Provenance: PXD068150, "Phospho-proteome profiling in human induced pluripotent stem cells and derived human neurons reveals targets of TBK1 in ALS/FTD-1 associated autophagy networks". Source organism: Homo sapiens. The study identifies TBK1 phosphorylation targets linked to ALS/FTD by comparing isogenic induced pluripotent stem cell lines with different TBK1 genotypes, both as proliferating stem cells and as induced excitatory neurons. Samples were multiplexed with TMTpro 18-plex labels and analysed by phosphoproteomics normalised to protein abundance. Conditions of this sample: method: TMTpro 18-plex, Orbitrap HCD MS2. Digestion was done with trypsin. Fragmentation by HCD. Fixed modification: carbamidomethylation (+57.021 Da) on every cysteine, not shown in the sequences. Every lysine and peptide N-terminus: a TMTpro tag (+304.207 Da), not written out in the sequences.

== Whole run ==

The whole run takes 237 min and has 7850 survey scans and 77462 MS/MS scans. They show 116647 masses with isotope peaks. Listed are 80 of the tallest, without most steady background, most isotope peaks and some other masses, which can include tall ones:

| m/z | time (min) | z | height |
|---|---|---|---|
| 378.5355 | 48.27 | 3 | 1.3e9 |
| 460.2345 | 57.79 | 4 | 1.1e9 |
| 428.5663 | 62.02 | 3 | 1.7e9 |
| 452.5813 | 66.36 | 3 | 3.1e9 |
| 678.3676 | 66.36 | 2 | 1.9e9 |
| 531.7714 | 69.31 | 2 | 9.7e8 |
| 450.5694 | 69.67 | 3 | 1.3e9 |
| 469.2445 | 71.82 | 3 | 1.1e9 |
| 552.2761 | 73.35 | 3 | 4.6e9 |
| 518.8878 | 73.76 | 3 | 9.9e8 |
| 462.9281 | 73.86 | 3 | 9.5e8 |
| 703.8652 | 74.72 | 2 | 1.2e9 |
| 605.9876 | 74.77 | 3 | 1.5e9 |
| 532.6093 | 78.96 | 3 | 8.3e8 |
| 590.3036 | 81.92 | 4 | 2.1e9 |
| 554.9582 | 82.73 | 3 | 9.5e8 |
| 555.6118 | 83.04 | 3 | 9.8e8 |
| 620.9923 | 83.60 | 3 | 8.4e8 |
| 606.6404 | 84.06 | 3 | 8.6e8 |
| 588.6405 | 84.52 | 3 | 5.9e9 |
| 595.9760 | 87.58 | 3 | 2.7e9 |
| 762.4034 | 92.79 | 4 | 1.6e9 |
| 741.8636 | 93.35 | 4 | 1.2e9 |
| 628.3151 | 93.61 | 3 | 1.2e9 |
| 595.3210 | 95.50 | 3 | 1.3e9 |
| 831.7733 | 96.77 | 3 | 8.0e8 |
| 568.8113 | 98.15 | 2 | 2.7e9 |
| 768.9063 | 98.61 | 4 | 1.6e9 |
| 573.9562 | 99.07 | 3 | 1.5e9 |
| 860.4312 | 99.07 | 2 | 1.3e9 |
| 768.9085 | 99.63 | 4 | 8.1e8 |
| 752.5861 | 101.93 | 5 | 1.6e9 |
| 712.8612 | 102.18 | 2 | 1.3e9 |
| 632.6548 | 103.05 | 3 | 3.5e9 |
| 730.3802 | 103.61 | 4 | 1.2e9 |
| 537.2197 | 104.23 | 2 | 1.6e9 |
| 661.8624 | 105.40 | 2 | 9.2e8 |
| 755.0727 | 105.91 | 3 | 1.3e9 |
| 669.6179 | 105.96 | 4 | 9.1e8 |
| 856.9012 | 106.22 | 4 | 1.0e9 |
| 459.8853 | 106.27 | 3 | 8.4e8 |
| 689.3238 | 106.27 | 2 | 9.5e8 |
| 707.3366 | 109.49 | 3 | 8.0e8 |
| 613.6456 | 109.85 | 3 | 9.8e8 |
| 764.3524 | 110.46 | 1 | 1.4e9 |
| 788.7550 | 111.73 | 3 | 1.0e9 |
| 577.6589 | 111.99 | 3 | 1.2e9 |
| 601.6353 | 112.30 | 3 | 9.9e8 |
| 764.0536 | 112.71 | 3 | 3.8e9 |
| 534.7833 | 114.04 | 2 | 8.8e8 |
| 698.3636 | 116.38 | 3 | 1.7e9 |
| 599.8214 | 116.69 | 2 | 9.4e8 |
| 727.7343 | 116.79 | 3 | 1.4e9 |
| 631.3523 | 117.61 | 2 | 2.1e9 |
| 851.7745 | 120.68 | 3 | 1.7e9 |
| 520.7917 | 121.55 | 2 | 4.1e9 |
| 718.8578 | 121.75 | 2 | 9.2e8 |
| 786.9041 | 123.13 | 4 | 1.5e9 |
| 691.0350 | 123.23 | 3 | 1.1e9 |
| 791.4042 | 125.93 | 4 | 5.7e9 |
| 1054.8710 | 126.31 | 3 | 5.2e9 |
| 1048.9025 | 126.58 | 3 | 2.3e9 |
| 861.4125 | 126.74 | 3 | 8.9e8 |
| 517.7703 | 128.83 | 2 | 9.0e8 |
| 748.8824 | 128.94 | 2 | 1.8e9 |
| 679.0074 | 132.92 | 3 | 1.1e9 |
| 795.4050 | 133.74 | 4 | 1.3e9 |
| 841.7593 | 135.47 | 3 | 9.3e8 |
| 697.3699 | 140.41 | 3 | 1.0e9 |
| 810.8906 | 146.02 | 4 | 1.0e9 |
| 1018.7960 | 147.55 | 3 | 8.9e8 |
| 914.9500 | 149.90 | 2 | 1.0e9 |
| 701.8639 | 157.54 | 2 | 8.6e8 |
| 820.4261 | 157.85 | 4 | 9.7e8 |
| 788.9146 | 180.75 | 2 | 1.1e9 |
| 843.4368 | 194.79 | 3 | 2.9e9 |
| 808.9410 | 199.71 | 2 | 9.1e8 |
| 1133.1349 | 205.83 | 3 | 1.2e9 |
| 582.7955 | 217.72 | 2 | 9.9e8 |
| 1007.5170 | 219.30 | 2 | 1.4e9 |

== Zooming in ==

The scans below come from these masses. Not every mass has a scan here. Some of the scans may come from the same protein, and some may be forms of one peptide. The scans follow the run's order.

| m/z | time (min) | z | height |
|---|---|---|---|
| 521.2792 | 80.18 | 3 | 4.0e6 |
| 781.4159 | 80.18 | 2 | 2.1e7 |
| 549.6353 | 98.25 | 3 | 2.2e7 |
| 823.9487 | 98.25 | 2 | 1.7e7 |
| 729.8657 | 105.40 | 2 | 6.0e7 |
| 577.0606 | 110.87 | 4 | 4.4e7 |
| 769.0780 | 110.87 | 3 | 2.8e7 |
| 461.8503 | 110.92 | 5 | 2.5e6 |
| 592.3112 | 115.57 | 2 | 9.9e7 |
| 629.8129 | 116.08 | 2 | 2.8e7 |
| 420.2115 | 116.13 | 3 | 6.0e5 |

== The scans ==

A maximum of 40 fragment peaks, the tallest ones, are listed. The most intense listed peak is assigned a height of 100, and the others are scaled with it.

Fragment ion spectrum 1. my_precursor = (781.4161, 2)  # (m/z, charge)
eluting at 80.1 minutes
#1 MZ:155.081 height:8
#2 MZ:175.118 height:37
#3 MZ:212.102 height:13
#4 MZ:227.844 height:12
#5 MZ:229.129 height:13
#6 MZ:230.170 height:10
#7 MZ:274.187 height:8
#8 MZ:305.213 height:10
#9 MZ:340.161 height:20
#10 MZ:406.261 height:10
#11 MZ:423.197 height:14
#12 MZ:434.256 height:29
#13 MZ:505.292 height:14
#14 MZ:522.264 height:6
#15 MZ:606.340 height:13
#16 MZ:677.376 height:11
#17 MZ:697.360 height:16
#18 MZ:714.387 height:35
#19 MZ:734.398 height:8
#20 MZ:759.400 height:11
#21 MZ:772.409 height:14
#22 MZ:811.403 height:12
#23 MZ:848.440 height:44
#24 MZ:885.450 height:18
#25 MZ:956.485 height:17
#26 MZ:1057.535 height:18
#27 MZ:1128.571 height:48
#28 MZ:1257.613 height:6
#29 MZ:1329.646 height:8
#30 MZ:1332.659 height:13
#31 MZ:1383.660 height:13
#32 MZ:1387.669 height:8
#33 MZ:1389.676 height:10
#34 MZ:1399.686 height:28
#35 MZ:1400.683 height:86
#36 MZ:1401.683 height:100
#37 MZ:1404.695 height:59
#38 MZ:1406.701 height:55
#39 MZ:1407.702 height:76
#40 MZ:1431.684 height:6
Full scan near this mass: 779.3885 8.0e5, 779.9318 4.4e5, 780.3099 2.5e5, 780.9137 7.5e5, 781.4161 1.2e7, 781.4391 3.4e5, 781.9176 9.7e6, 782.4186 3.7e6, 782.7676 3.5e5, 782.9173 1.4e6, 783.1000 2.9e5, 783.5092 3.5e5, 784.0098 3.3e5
Candidate: EATAGNPGGQTVR, confident, 99%
From: Multifunctional protein CAD (CAD, P27708)
Identified fragments: 175.12 -> y1+, 212.10 -> int(PGG), 274.19 -> y2+, 305.21 -> tag ion, 340.16 -> int(AGNP), 406.26 -> a1+, 434.26 -> b1+, 505.29 -> b2+, 606.34 -> b3+, 677.38 -> b4+, 697.36 -> y7-NH3+, 714.39 -> y7+, 734.40 -> b5+, 772.41 -> prec-H2O++, 811.40 -> y8-NH3+, 848.44 -> b6+, 885.45 -> y9+, 956.49 -> y10+, 1057.54 -> y11+, 1128.57 -> y12+

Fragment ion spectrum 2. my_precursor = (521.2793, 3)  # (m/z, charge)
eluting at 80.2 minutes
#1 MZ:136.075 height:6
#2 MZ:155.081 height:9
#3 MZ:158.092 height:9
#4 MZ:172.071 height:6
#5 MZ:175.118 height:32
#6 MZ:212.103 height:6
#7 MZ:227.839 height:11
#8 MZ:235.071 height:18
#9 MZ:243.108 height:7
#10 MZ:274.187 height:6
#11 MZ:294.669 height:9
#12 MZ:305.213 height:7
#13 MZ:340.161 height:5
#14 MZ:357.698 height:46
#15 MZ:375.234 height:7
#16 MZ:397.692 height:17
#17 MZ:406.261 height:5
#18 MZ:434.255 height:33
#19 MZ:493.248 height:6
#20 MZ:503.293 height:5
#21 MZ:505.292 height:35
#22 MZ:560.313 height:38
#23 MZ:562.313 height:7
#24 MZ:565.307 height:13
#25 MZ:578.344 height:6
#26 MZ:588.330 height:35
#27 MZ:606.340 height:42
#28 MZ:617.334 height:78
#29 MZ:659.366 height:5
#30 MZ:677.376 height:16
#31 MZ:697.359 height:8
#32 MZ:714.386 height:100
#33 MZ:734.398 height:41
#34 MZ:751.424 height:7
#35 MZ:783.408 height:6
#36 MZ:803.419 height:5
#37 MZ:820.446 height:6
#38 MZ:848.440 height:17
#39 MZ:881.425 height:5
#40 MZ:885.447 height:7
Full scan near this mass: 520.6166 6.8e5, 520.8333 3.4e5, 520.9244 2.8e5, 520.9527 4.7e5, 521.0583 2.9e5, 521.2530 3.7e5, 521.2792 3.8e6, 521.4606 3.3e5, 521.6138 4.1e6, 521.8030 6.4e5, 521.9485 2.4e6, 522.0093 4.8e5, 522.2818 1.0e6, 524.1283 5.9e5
Same neutral mass as scan 1, at another charge and at about the same time. Shared peaks include scan 1's b3+, b4+, b5+, b6+, y1+, y2+, y7+ and y9+.
Candidate: EATAGNPGGQTVR, confident, 99%
From: Multifunctional protein CAD (CAD, P27708)
Identified fragments: 155.08 -> int(PG), 158.09 -> y1-NH3+, 172.07 -> int(GN), 175.12 -> y1+, 212.10 -> int(NP), 243.11 -> int(AGN), 274.19 -> y2+, 305.21 -> tag ion, 340.16 -> int(AGNP), 357.70 -> y7++, 375.23 -> y3+, 406.26 -> a1+, 434.26 -> b1+, 503.29 -> y4+, 505.29 -> b2+, 560.31 -> y5+, 578.34 -> a3+, 588.33 -> b3-H2O+, 606.34 -> b3+, 617.33 -> y6+, 659.37 -> b4-H2O+, 677.38 -> b4+, 697.36 -> y7-NH3+, 714.39 -> y7+, 734.40 -> b5+, 820.45 -> a6+, 848.44 -> b6+, 885.45 -> y9+

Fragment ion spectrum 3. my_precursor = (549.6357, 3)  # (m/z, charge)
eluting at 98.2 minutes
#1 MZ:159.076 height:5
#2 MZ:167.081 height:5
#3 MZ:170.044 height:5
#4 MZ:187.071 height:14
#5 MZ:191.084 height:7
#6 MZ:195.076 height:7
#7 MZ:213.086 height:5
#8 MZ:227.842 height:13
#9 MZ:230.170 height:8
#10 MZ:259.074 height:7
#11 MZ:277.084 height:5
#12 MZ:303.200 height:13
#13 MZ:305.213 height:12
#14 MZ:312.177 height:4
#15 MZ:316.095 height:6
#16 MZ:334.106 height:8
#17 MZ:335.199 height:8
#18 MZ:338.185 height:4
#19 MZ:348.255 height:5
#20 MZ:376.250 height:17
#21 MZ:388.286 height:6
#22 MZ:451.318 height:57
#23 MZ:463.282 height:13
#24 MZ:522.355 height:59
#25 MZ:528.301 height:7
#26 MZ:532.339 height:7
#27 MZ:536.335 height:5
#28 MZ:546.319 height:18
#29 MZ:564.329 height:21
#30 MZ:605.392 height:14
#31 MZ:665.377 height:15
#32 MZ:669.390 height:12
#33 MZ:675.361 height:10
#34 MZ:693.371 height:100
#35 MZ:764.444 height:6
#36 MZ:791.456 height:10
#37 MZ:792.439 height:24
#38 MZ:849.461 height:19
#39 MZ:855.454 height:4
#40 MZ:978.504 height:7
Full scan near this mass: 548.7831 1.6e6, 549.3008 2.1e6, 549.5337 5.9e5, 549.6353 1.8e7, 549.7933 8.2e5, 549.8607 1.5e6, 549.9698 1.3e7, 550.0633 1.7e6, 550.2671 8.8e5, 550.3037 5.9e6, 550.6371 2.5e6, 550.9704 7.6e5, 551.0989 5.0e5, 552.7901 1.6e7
Candidate: ASTEVGEM[+15.9949]AK, confident, 99%
From: Adenylate kinase 4, mitochondrial (AK4, P27144)
Identified fragments: 159.08 -> int(GE-CO), 187.07 -> int(GE), 259.07 -> int(EM[+15.9949]-H2O), 277.08 -> int(EM[+15.9949]), 303.20 -> y3-CH4SO++, 305.21 -> tag ion, 316.10 -> int(GEM[+15.9949]-H2O), 334.11 -> int(GEM[+15.9949]), 335.20 -> y3++, 348.26 -> a1+, 376.25 -> b1+, 451.32 -> y1+, 463.28 -> b2+, 522.36 -> y2+, 528.30 -> prec-CH4SO+++, 536.34 -> a3+, 546.32 -> b3-H2O+, 564.33 -> b3+, 605.39 -> y3-CH4SO+, 665.38 -> a4+, 669.39 -> y3+, 675.36 -> b4-H2O+, 693.37 -> b4+, 764.44 -> a5+, 791.46 -> y5-CH4SO+, 792.44 -> b5+, 849.46 -> b6+, 855.45 -> y5+, 978.50 -> b7+

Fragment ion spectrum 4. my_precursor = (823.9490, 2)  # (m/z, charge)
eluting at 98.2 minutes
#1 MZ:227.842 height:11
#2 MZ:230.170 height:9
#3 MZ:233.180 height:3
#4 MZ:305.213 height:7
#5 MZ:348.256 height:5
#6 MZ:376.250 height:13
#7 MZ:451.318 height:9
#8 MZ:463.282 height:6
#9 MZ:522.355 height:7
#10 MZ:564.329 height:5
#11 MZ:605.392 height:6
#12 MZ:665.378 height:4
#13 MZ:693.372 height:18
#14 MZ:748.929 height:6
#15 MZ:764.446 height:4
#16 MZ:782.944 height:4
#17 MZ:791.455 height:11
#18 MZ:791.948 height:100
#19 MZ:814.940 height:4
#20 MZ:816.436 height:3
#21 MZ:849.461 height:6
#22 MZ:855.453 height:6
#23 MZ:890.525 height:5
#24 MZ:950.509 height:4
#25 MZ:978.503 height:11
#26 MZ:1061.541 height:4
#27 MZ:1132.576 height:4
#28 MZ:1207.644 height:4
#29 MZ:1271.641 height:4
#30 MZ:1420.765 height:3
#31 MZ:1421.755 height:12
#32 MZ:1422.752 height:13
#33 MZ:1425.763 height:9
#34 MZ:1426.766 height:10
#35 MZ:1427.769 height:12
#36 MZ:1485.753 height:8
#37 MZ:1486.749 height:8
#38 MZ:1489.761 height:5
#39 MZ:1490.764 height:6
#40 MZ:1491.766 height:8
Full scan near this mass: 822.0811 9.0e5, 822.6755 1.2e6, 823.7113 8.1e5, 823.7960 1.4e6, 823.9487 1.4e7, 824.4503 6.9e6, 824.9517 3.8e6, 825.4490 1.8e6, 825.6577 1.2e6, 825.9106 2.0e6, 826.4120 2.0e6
Same neutral mass as scan 3, in a different charge state and at about the same time. The peaks in common include that scan's b2+, b3+, b4+, b6+, b7+, y1+, y2+ and y5+.
Candidate: ASTEVGEM[+15.9949]AK, confident, 99%
From: Adenylate kinase 4, mitochondrial (AK4, P27144)
Identified fragments: 305.21 -> tag ion, 348.26 -> a1+, 376.25 -> b1+, 451.32 -> y1+, 463.28 -> b2+, 522.36 -> y2+, 564.33 -> b3+, 605.39 -> y3-CH4SO+, 665.38 -> a4+, 693.37 -> b4+, 791.46 -> y5-CH4SO+, 791.95 -> prec-CH4SO++, 814.94 -> prec-H2O++, 849.46 -> b6+, 855.45 -> y5+, 890.53 -> y6-CH4SO+, 950.51 -> a7+, 978.50 -> b7+, 1061.54 -> b8-CH4SO+, 1132.58 -> b9-CH4SO+, 1207.64 -> y9-CH4SO+, 1271.64 -> y9+

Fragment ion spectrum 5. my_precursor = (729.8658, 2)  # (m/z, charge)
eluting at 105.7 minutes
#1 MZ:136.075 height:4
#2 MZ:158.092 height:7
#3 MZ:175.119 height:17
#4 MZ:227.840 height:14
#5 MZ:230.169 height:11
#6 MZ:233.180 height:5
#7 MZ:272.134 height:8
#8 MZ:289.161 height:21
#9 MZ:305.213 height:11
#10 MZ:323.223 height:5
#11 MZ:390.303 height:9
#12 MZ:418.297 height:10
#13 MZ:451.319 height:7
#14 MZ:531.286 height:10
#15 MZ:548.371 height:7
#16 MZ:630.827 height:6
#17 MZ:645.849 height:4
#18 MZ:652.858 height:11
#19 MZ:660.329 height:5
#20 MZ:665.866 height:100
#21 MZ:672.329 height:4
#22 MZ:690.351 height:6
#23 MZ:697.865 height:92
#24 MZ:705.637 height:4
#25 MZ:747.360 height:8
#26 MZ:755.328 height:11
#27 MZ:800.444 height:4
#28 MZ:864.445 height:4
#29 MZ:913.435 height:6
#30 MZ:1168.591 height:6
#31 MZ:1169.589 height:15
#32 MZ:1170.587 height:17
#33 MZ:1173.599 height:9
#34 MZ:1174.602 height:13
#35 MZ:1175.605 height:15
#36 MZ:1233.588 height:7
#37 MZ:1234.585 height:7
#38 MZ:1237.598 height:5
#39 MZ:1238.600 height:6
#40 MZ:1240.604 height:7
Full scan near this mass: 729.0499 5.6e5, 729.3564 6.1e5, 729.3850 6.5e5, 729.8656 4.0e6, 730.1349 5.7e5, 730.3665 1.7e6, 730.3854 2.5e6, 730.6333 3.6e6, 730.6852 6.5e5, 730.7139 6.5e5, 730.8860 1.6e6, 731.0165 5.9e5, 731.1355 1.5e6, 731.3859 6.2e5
Candidate: LM[+15.9949]M[+15.9949]SELENR, confident, 99%
From: Adenylate kinase 4, mitochondrial (AK4, P27144)
Identified fragments: 158.09 -> y1-NH3+, 175.12 -> y1+, 272.13 -> y2-NH3+, 289.16 -> y2+, 305.21 -> tag ion, 390.30 -> a1+, 418.30 -> b1+, 531.29 -> y4+, 660.33 -> y5+, 697.87 -> prec-CH4SO++, 747.36 -> y6+, 864.45 -> b5-CH4SO+

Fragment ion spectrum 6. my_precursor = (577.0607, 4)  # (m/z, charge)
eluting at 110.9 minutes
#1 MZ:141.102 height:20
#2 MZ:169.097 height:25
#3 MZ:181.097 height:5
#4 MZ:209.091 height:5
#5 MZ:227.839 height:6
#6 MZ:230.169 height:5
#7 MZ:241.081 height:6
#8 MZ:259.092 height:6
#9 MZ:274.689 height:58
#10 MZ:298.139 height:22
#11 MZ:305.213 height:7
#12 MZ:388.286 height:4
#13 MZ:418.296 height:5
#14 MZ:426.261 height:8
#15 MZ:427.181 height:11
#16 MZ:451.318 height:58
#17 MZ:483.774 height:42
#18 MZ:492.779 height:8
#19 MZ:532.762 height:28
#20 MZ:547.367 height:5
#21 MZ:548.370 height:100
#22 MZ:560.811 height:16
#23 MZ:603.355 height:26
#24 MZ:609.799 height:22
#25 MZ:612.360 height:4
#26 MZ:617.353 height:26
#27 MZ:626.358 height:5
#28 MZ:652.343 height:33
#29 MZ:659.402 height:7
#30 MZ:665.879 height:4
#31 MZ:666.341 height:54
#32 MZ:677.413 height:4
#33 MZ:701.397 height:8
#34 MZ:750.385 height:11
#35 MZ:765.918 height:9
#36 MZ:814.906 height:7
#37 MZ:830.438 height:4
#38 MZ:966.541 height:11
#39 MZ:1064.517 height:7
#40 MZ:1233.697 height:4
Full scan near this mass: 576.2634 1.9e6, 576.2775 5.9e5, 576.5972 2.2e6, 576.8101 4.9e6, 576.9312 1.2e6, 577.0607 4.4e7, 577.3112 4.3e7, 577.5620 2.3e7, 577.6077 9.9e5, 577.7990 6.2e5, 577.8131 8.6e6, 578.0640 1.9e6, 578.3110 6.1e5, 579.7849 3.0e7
Candidate: IHRAS[+79.9663]DPGLPAEEPK, confident, 99%
From: Multifunctional protein CAD (CAD, P27708)
Identified fragments: 141.10 -> int(PA-CO), 169.10 -> int(PA), 241.08 -> int(EE-H2O), 259.09 -> int(EE), 274.69 -> y2++, 298.14 -> int(PAE), 305.21 -> tag ion, 418.30 -> b1+, 426.26 -> b5-H3PO4++, 427.18 -> int(PAEE), 451.32 -> y1+, 483.77 -> b6-H3PO4++, 532.76 -> b6++, 548.37 -> y2+, 560.81 -> b8-H3PO4++, 609.80 -> b8++, 617.35 -> b9-H3PO4++, 659.40 -> y3-H2O+, 665.88 -> b10-H3PO4++, 666.34 -> b9++, 677.41 -> y3+, 701.40 -> b11-H3PO4++, 750.39 -> b11++, 765.92 -> b12-H3PO4++, 814.91 -> b12++, 830.44 -> b13-H3PO4++, 966.54 -> b6-H3PO4+, 1064.52 -> b6+, 1233.70 -> b9-H3PO4+

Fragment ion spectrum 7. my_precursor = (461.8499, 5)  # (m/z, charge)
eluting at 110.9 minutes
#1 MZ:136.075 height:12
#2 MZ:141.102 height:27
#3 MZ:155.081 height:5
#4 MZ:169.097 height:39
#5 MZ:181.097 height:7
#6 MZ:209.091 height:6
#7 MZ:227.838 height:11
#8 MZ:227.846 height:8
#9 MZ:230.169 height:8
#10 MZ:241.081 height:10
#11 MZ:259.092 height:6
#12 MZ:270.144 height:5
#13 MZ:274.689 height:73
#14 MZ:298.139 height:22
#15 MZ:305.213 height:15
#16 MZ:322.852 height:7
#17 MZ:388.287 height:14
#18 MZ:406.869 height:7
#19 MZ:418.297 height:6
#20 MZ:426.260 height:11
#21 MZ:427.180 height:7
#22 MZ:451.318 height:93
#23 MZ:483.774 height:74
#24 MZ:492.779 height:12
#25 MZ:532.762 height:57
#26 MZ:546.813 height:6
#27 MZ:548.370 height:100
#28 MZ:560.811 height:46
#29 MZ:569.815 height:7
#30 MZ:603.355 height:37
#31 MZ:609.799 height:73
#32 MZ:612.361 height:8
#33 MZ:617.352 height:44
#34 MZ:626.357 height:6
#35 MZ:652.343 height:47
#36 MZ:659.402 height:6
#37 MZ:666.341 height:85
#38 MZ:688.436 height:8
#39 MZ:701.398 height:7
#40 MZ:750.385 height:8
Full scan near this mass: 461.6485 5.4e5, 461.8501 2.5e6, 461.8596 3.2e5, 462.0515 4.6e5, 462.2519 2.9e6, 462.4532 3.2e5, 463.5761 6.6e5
Same neutral mass as scan 6, in a different charge state and at about the same time. Shared peaks include scan 6's b1+, b6++, b8++, b9++, b11++, y1+, y2+ and y2++.
Candidate: IHRAS[+79.9663]DPGLPAEEPK, confident, 99%
From: Multifunctional protein CAD (CAD, P27708)
Identified fragments: 141.10 -> int(PA-CO), 155.08 -> int(PG), 169.10 -> int(PA), 241.08 -> int(EE-H2O), 259.09 -> int(EE), 274.69 -> y2++, 298.14 -> int(PAE), 305.21 -> tag ion, 406.87 -> b8+++, 418.30 -> b1+, 426.26 -> b5-H3PO4++, 427.18 -> int(PAEE), 451.32 -> y1+, 483.77 -> b6-H3PO4++, 532.76 -> b6++, 548.37 -> y2+, 560.81 -> b8-H3PO4++, 609.80 -> b8++, 617.35 -> b9-H3PO4++, 659.40 -> y3-H2O+, 666.34 -> b9++, 701.40 -> b11-H3PO4++, 750.39 -> b11++

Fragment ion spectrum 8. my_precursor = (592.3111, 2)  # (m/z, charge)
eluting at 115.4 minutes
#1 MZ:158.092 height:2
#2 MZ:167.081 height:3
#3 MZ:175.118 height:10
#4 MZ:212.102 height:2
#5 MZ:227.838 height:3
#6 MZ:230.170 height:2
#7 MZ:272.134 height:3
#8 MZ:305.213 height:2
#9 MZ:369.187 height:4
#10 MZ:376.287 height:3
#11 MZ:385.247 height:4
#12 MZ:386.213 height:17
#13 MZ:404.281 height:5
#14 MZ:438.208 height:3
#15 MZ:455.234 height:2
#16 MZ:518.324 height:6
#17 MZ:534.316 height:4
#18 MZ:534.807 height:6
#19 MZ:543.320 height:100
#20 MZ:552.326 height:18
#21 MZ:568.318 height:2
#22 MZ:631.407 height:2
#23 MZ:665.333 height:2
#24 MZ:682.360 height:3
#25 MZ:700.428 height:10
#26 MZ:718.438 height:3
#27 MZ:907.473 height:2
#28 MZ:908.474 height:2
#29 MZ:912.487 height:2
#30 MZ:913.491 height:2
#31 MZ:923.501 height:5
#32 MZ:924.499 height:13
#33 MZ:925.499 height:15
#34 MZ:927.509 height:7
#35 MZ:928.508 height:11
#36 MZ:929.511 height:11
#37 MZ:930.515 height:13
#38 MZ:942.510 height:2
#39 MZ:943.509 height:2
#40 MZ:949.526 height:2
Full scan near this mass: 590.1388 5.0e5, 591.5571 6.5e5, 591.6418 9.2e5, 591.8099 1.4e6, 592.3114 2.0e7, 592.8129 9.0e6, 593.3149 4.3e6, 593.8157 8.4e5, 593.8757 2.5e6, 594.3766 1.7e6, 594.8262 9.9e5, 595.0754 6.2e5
Candidate: VNLS[+79.9663]PNR, confident, 98%
From: Insulin receptor substrate 1 (IRS1, P35568)
Identified fragments: 158.09 -> y1-NH3+, 175.12 -> y1+, 212.10 -> int(PN), 272.13 -> y2-NH3+, 305.21 -> tag ion, 369.19 -> y3-NH3+, 376.29 -> a1+, 386.21 -> y3+, 404.28 -> b1+, 455.23 -> y4-H3PO4+, 518.32 -> b2+, 543.32 -> prec-H3PO4++, 568.32 -> y5-H3PO4+, 631.41 -> b3+, 682.36 -> y6-H3PO4+, 700.43 -> b4-H3PO4+

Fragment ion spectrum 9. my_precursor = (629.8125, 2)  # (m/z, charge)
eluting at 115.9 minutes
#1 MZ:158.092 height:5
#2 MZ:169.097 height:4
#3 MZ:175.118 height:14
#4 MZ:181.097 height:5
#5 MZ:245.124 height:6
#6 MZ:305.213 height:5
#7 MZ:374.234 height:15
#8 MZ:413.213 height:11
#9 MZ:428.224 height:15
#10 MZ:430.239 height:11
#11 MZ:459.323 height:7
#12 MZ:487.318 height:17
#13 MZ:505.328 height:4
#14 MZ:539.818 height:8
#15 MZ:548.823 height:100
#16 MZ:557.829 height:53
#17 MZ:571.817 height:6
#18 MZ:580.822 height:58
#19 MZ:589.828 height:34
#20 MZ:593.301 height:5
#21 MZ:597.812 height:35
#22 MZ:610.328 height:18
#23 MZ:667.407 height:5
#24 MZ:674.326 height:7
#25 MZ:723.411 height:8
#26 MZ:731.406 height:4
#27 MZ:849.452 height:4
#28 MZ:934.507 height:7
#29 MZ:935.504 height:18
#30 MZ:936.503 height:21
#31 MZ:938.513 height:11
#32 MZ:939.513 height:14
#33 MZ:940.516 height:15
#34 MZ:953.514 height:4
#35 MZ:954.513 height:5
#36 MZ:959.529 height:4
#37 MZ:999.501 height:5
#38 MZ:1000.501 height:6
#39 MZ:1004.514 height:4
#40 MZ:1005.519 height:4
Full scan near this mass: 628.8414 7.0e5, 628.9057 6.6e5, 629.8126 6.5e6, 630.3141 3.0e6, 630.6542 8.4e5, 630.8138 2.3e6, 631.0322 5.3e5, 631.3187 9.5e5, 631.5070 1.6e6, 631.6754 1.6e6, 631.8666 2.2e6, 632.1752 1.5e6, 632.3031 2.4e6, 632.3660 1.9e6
Candidate: S[+79.9663]IPM[+15.9949]PASR, fairly confident, 90%
From: Insulin receptor substrate 1 (IRS1, P35568)
Identified fragments: 158.09 -> y1-NH3+, 175.12 -> y1+, 245.12 -> y2-NH3+, 305.21 -> tag ion, 413.21 -> y4-NH3+, 430.24 -> y4+, 487.32 -> b2-H3PO4+, 580.82 -> prec-H3PO4++, 597.81 -> prec-CH4SO++, 610.33 -> y6-CH4SO+, 674.33 -> y6+, 723.41 -> y7-CH4SO+, 731.41 -> b4-H3PO4+

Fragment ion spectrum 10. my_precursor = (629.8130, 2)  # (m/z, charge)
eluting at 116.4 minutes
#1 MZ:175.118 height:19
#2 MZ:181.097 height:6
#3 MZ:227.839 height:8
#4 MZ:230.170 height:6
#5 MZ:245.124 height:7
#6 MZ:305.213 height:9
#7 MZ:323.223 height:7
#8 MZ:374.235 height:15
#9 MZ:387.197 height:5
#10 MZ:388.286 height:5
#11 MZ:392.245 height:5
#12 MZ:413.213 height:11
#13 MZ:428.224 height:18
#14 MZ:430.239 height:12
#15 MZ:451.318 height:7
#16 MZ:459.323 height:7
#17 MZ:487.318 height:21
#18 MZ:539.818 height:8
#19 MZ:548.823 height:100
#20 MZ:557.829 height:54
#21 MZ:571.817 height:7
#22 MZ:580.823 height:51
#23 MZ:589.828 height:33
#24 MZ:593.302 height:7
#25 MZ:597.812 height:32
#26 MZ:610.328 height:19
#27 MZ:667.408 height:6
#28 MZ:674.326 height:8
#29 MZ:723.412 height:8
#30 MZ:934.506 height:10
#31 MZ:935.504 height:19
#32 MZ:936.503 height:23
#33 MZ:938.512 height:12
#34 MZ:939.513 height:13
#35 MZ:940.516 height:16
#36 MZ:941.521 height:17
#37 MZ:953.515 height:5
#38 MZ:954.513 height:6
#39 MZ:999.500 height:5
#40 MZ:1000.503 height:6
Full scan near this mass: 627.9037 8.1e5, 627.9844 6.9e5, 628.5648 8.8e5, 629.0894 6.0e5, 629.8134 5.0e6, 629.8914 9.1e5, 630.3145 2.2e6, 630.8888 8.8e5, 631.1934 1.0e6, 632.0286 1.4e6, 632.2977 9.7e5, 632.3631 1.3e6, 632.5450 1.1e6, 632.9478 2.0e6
The same precursor as scan 9. Shared peaks include that scan's y1+, y4+ and y6+.
Candidate: S[+79.9663]IPM[+15.9949]PASR, fairly confident, 90%
From: Insulin receptor substrate 1 (IRS1, P35568)
Identified fragments: 175.12 -> y1+, 245.12 -> y2-NH3+, 305.21 -> tag ion, 413.21 -> y4-NH3+, 430.24 -> y4+, 487.32 -> b2-H3PO4+, 580.82 -> prec-H3PO4++, 597.81 -> prec-CH4SO++, 610.33 -> y6-CH4SO+, 674.33 -> y6+, 723.41 -> y7-CH4SO+

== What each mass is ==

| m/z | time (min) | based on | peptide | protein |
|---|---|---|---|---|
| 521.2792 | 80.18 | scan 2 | EATAGNPGGQTVR | CAD |
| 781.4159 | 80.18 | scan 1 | EATAGNPGGQTVR | CAD |
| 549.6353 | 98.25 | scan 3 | ASTEVGEM[+15.9949]AK | AK4 |
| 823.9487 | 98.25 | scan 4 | ASTEVGEM[+15.9949]AK | AK4 |
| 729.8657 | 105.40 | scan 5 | LM[+15.9949]M[+15.9949]SELENR | AK4 |
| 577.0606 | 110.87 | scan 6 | IHRAS[+79.9663]DPGLPAEEPK | CAD |
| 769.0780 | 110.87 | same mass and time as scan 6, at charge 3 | IHRAS[+79.9663]DPGLPAEEPK | CAD |
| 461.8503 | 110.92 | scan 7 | IHRAS[+79.9663]DPGLPAEEPK | CAD |
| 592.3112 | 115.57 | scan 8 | VNLS[+79.9663]PNR | IRS1 |
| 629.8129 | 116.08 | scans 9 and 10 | S[+79.9663]IPM[+15.9949]PASR | IRS1 |
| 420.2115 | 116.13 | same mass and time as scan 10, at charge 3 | S[+79.9663]IPM[+15.9949]PASR | IRS1 |

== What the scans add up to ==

- Scans 1, 2, 6 and 7: 2 peptides of Multifunctional protein CAD (CAD, P27708). These scans cover residues 359-371 and 1855-1869 of its 2225 residues.
- Scans 3, 4 and 5: 2 peptides of Adenylate kinase 4, mitochondrial (AK4, P27144). These scans cover residues 46-55 and 72-80 of its 223 residues.
- Scans 8, 9 and 10: 2 peptides of Insulin receptor substrate 1 (IRS1, P35568). These scans cover residues 374-381 and 1075-1081 of its 1242 residues.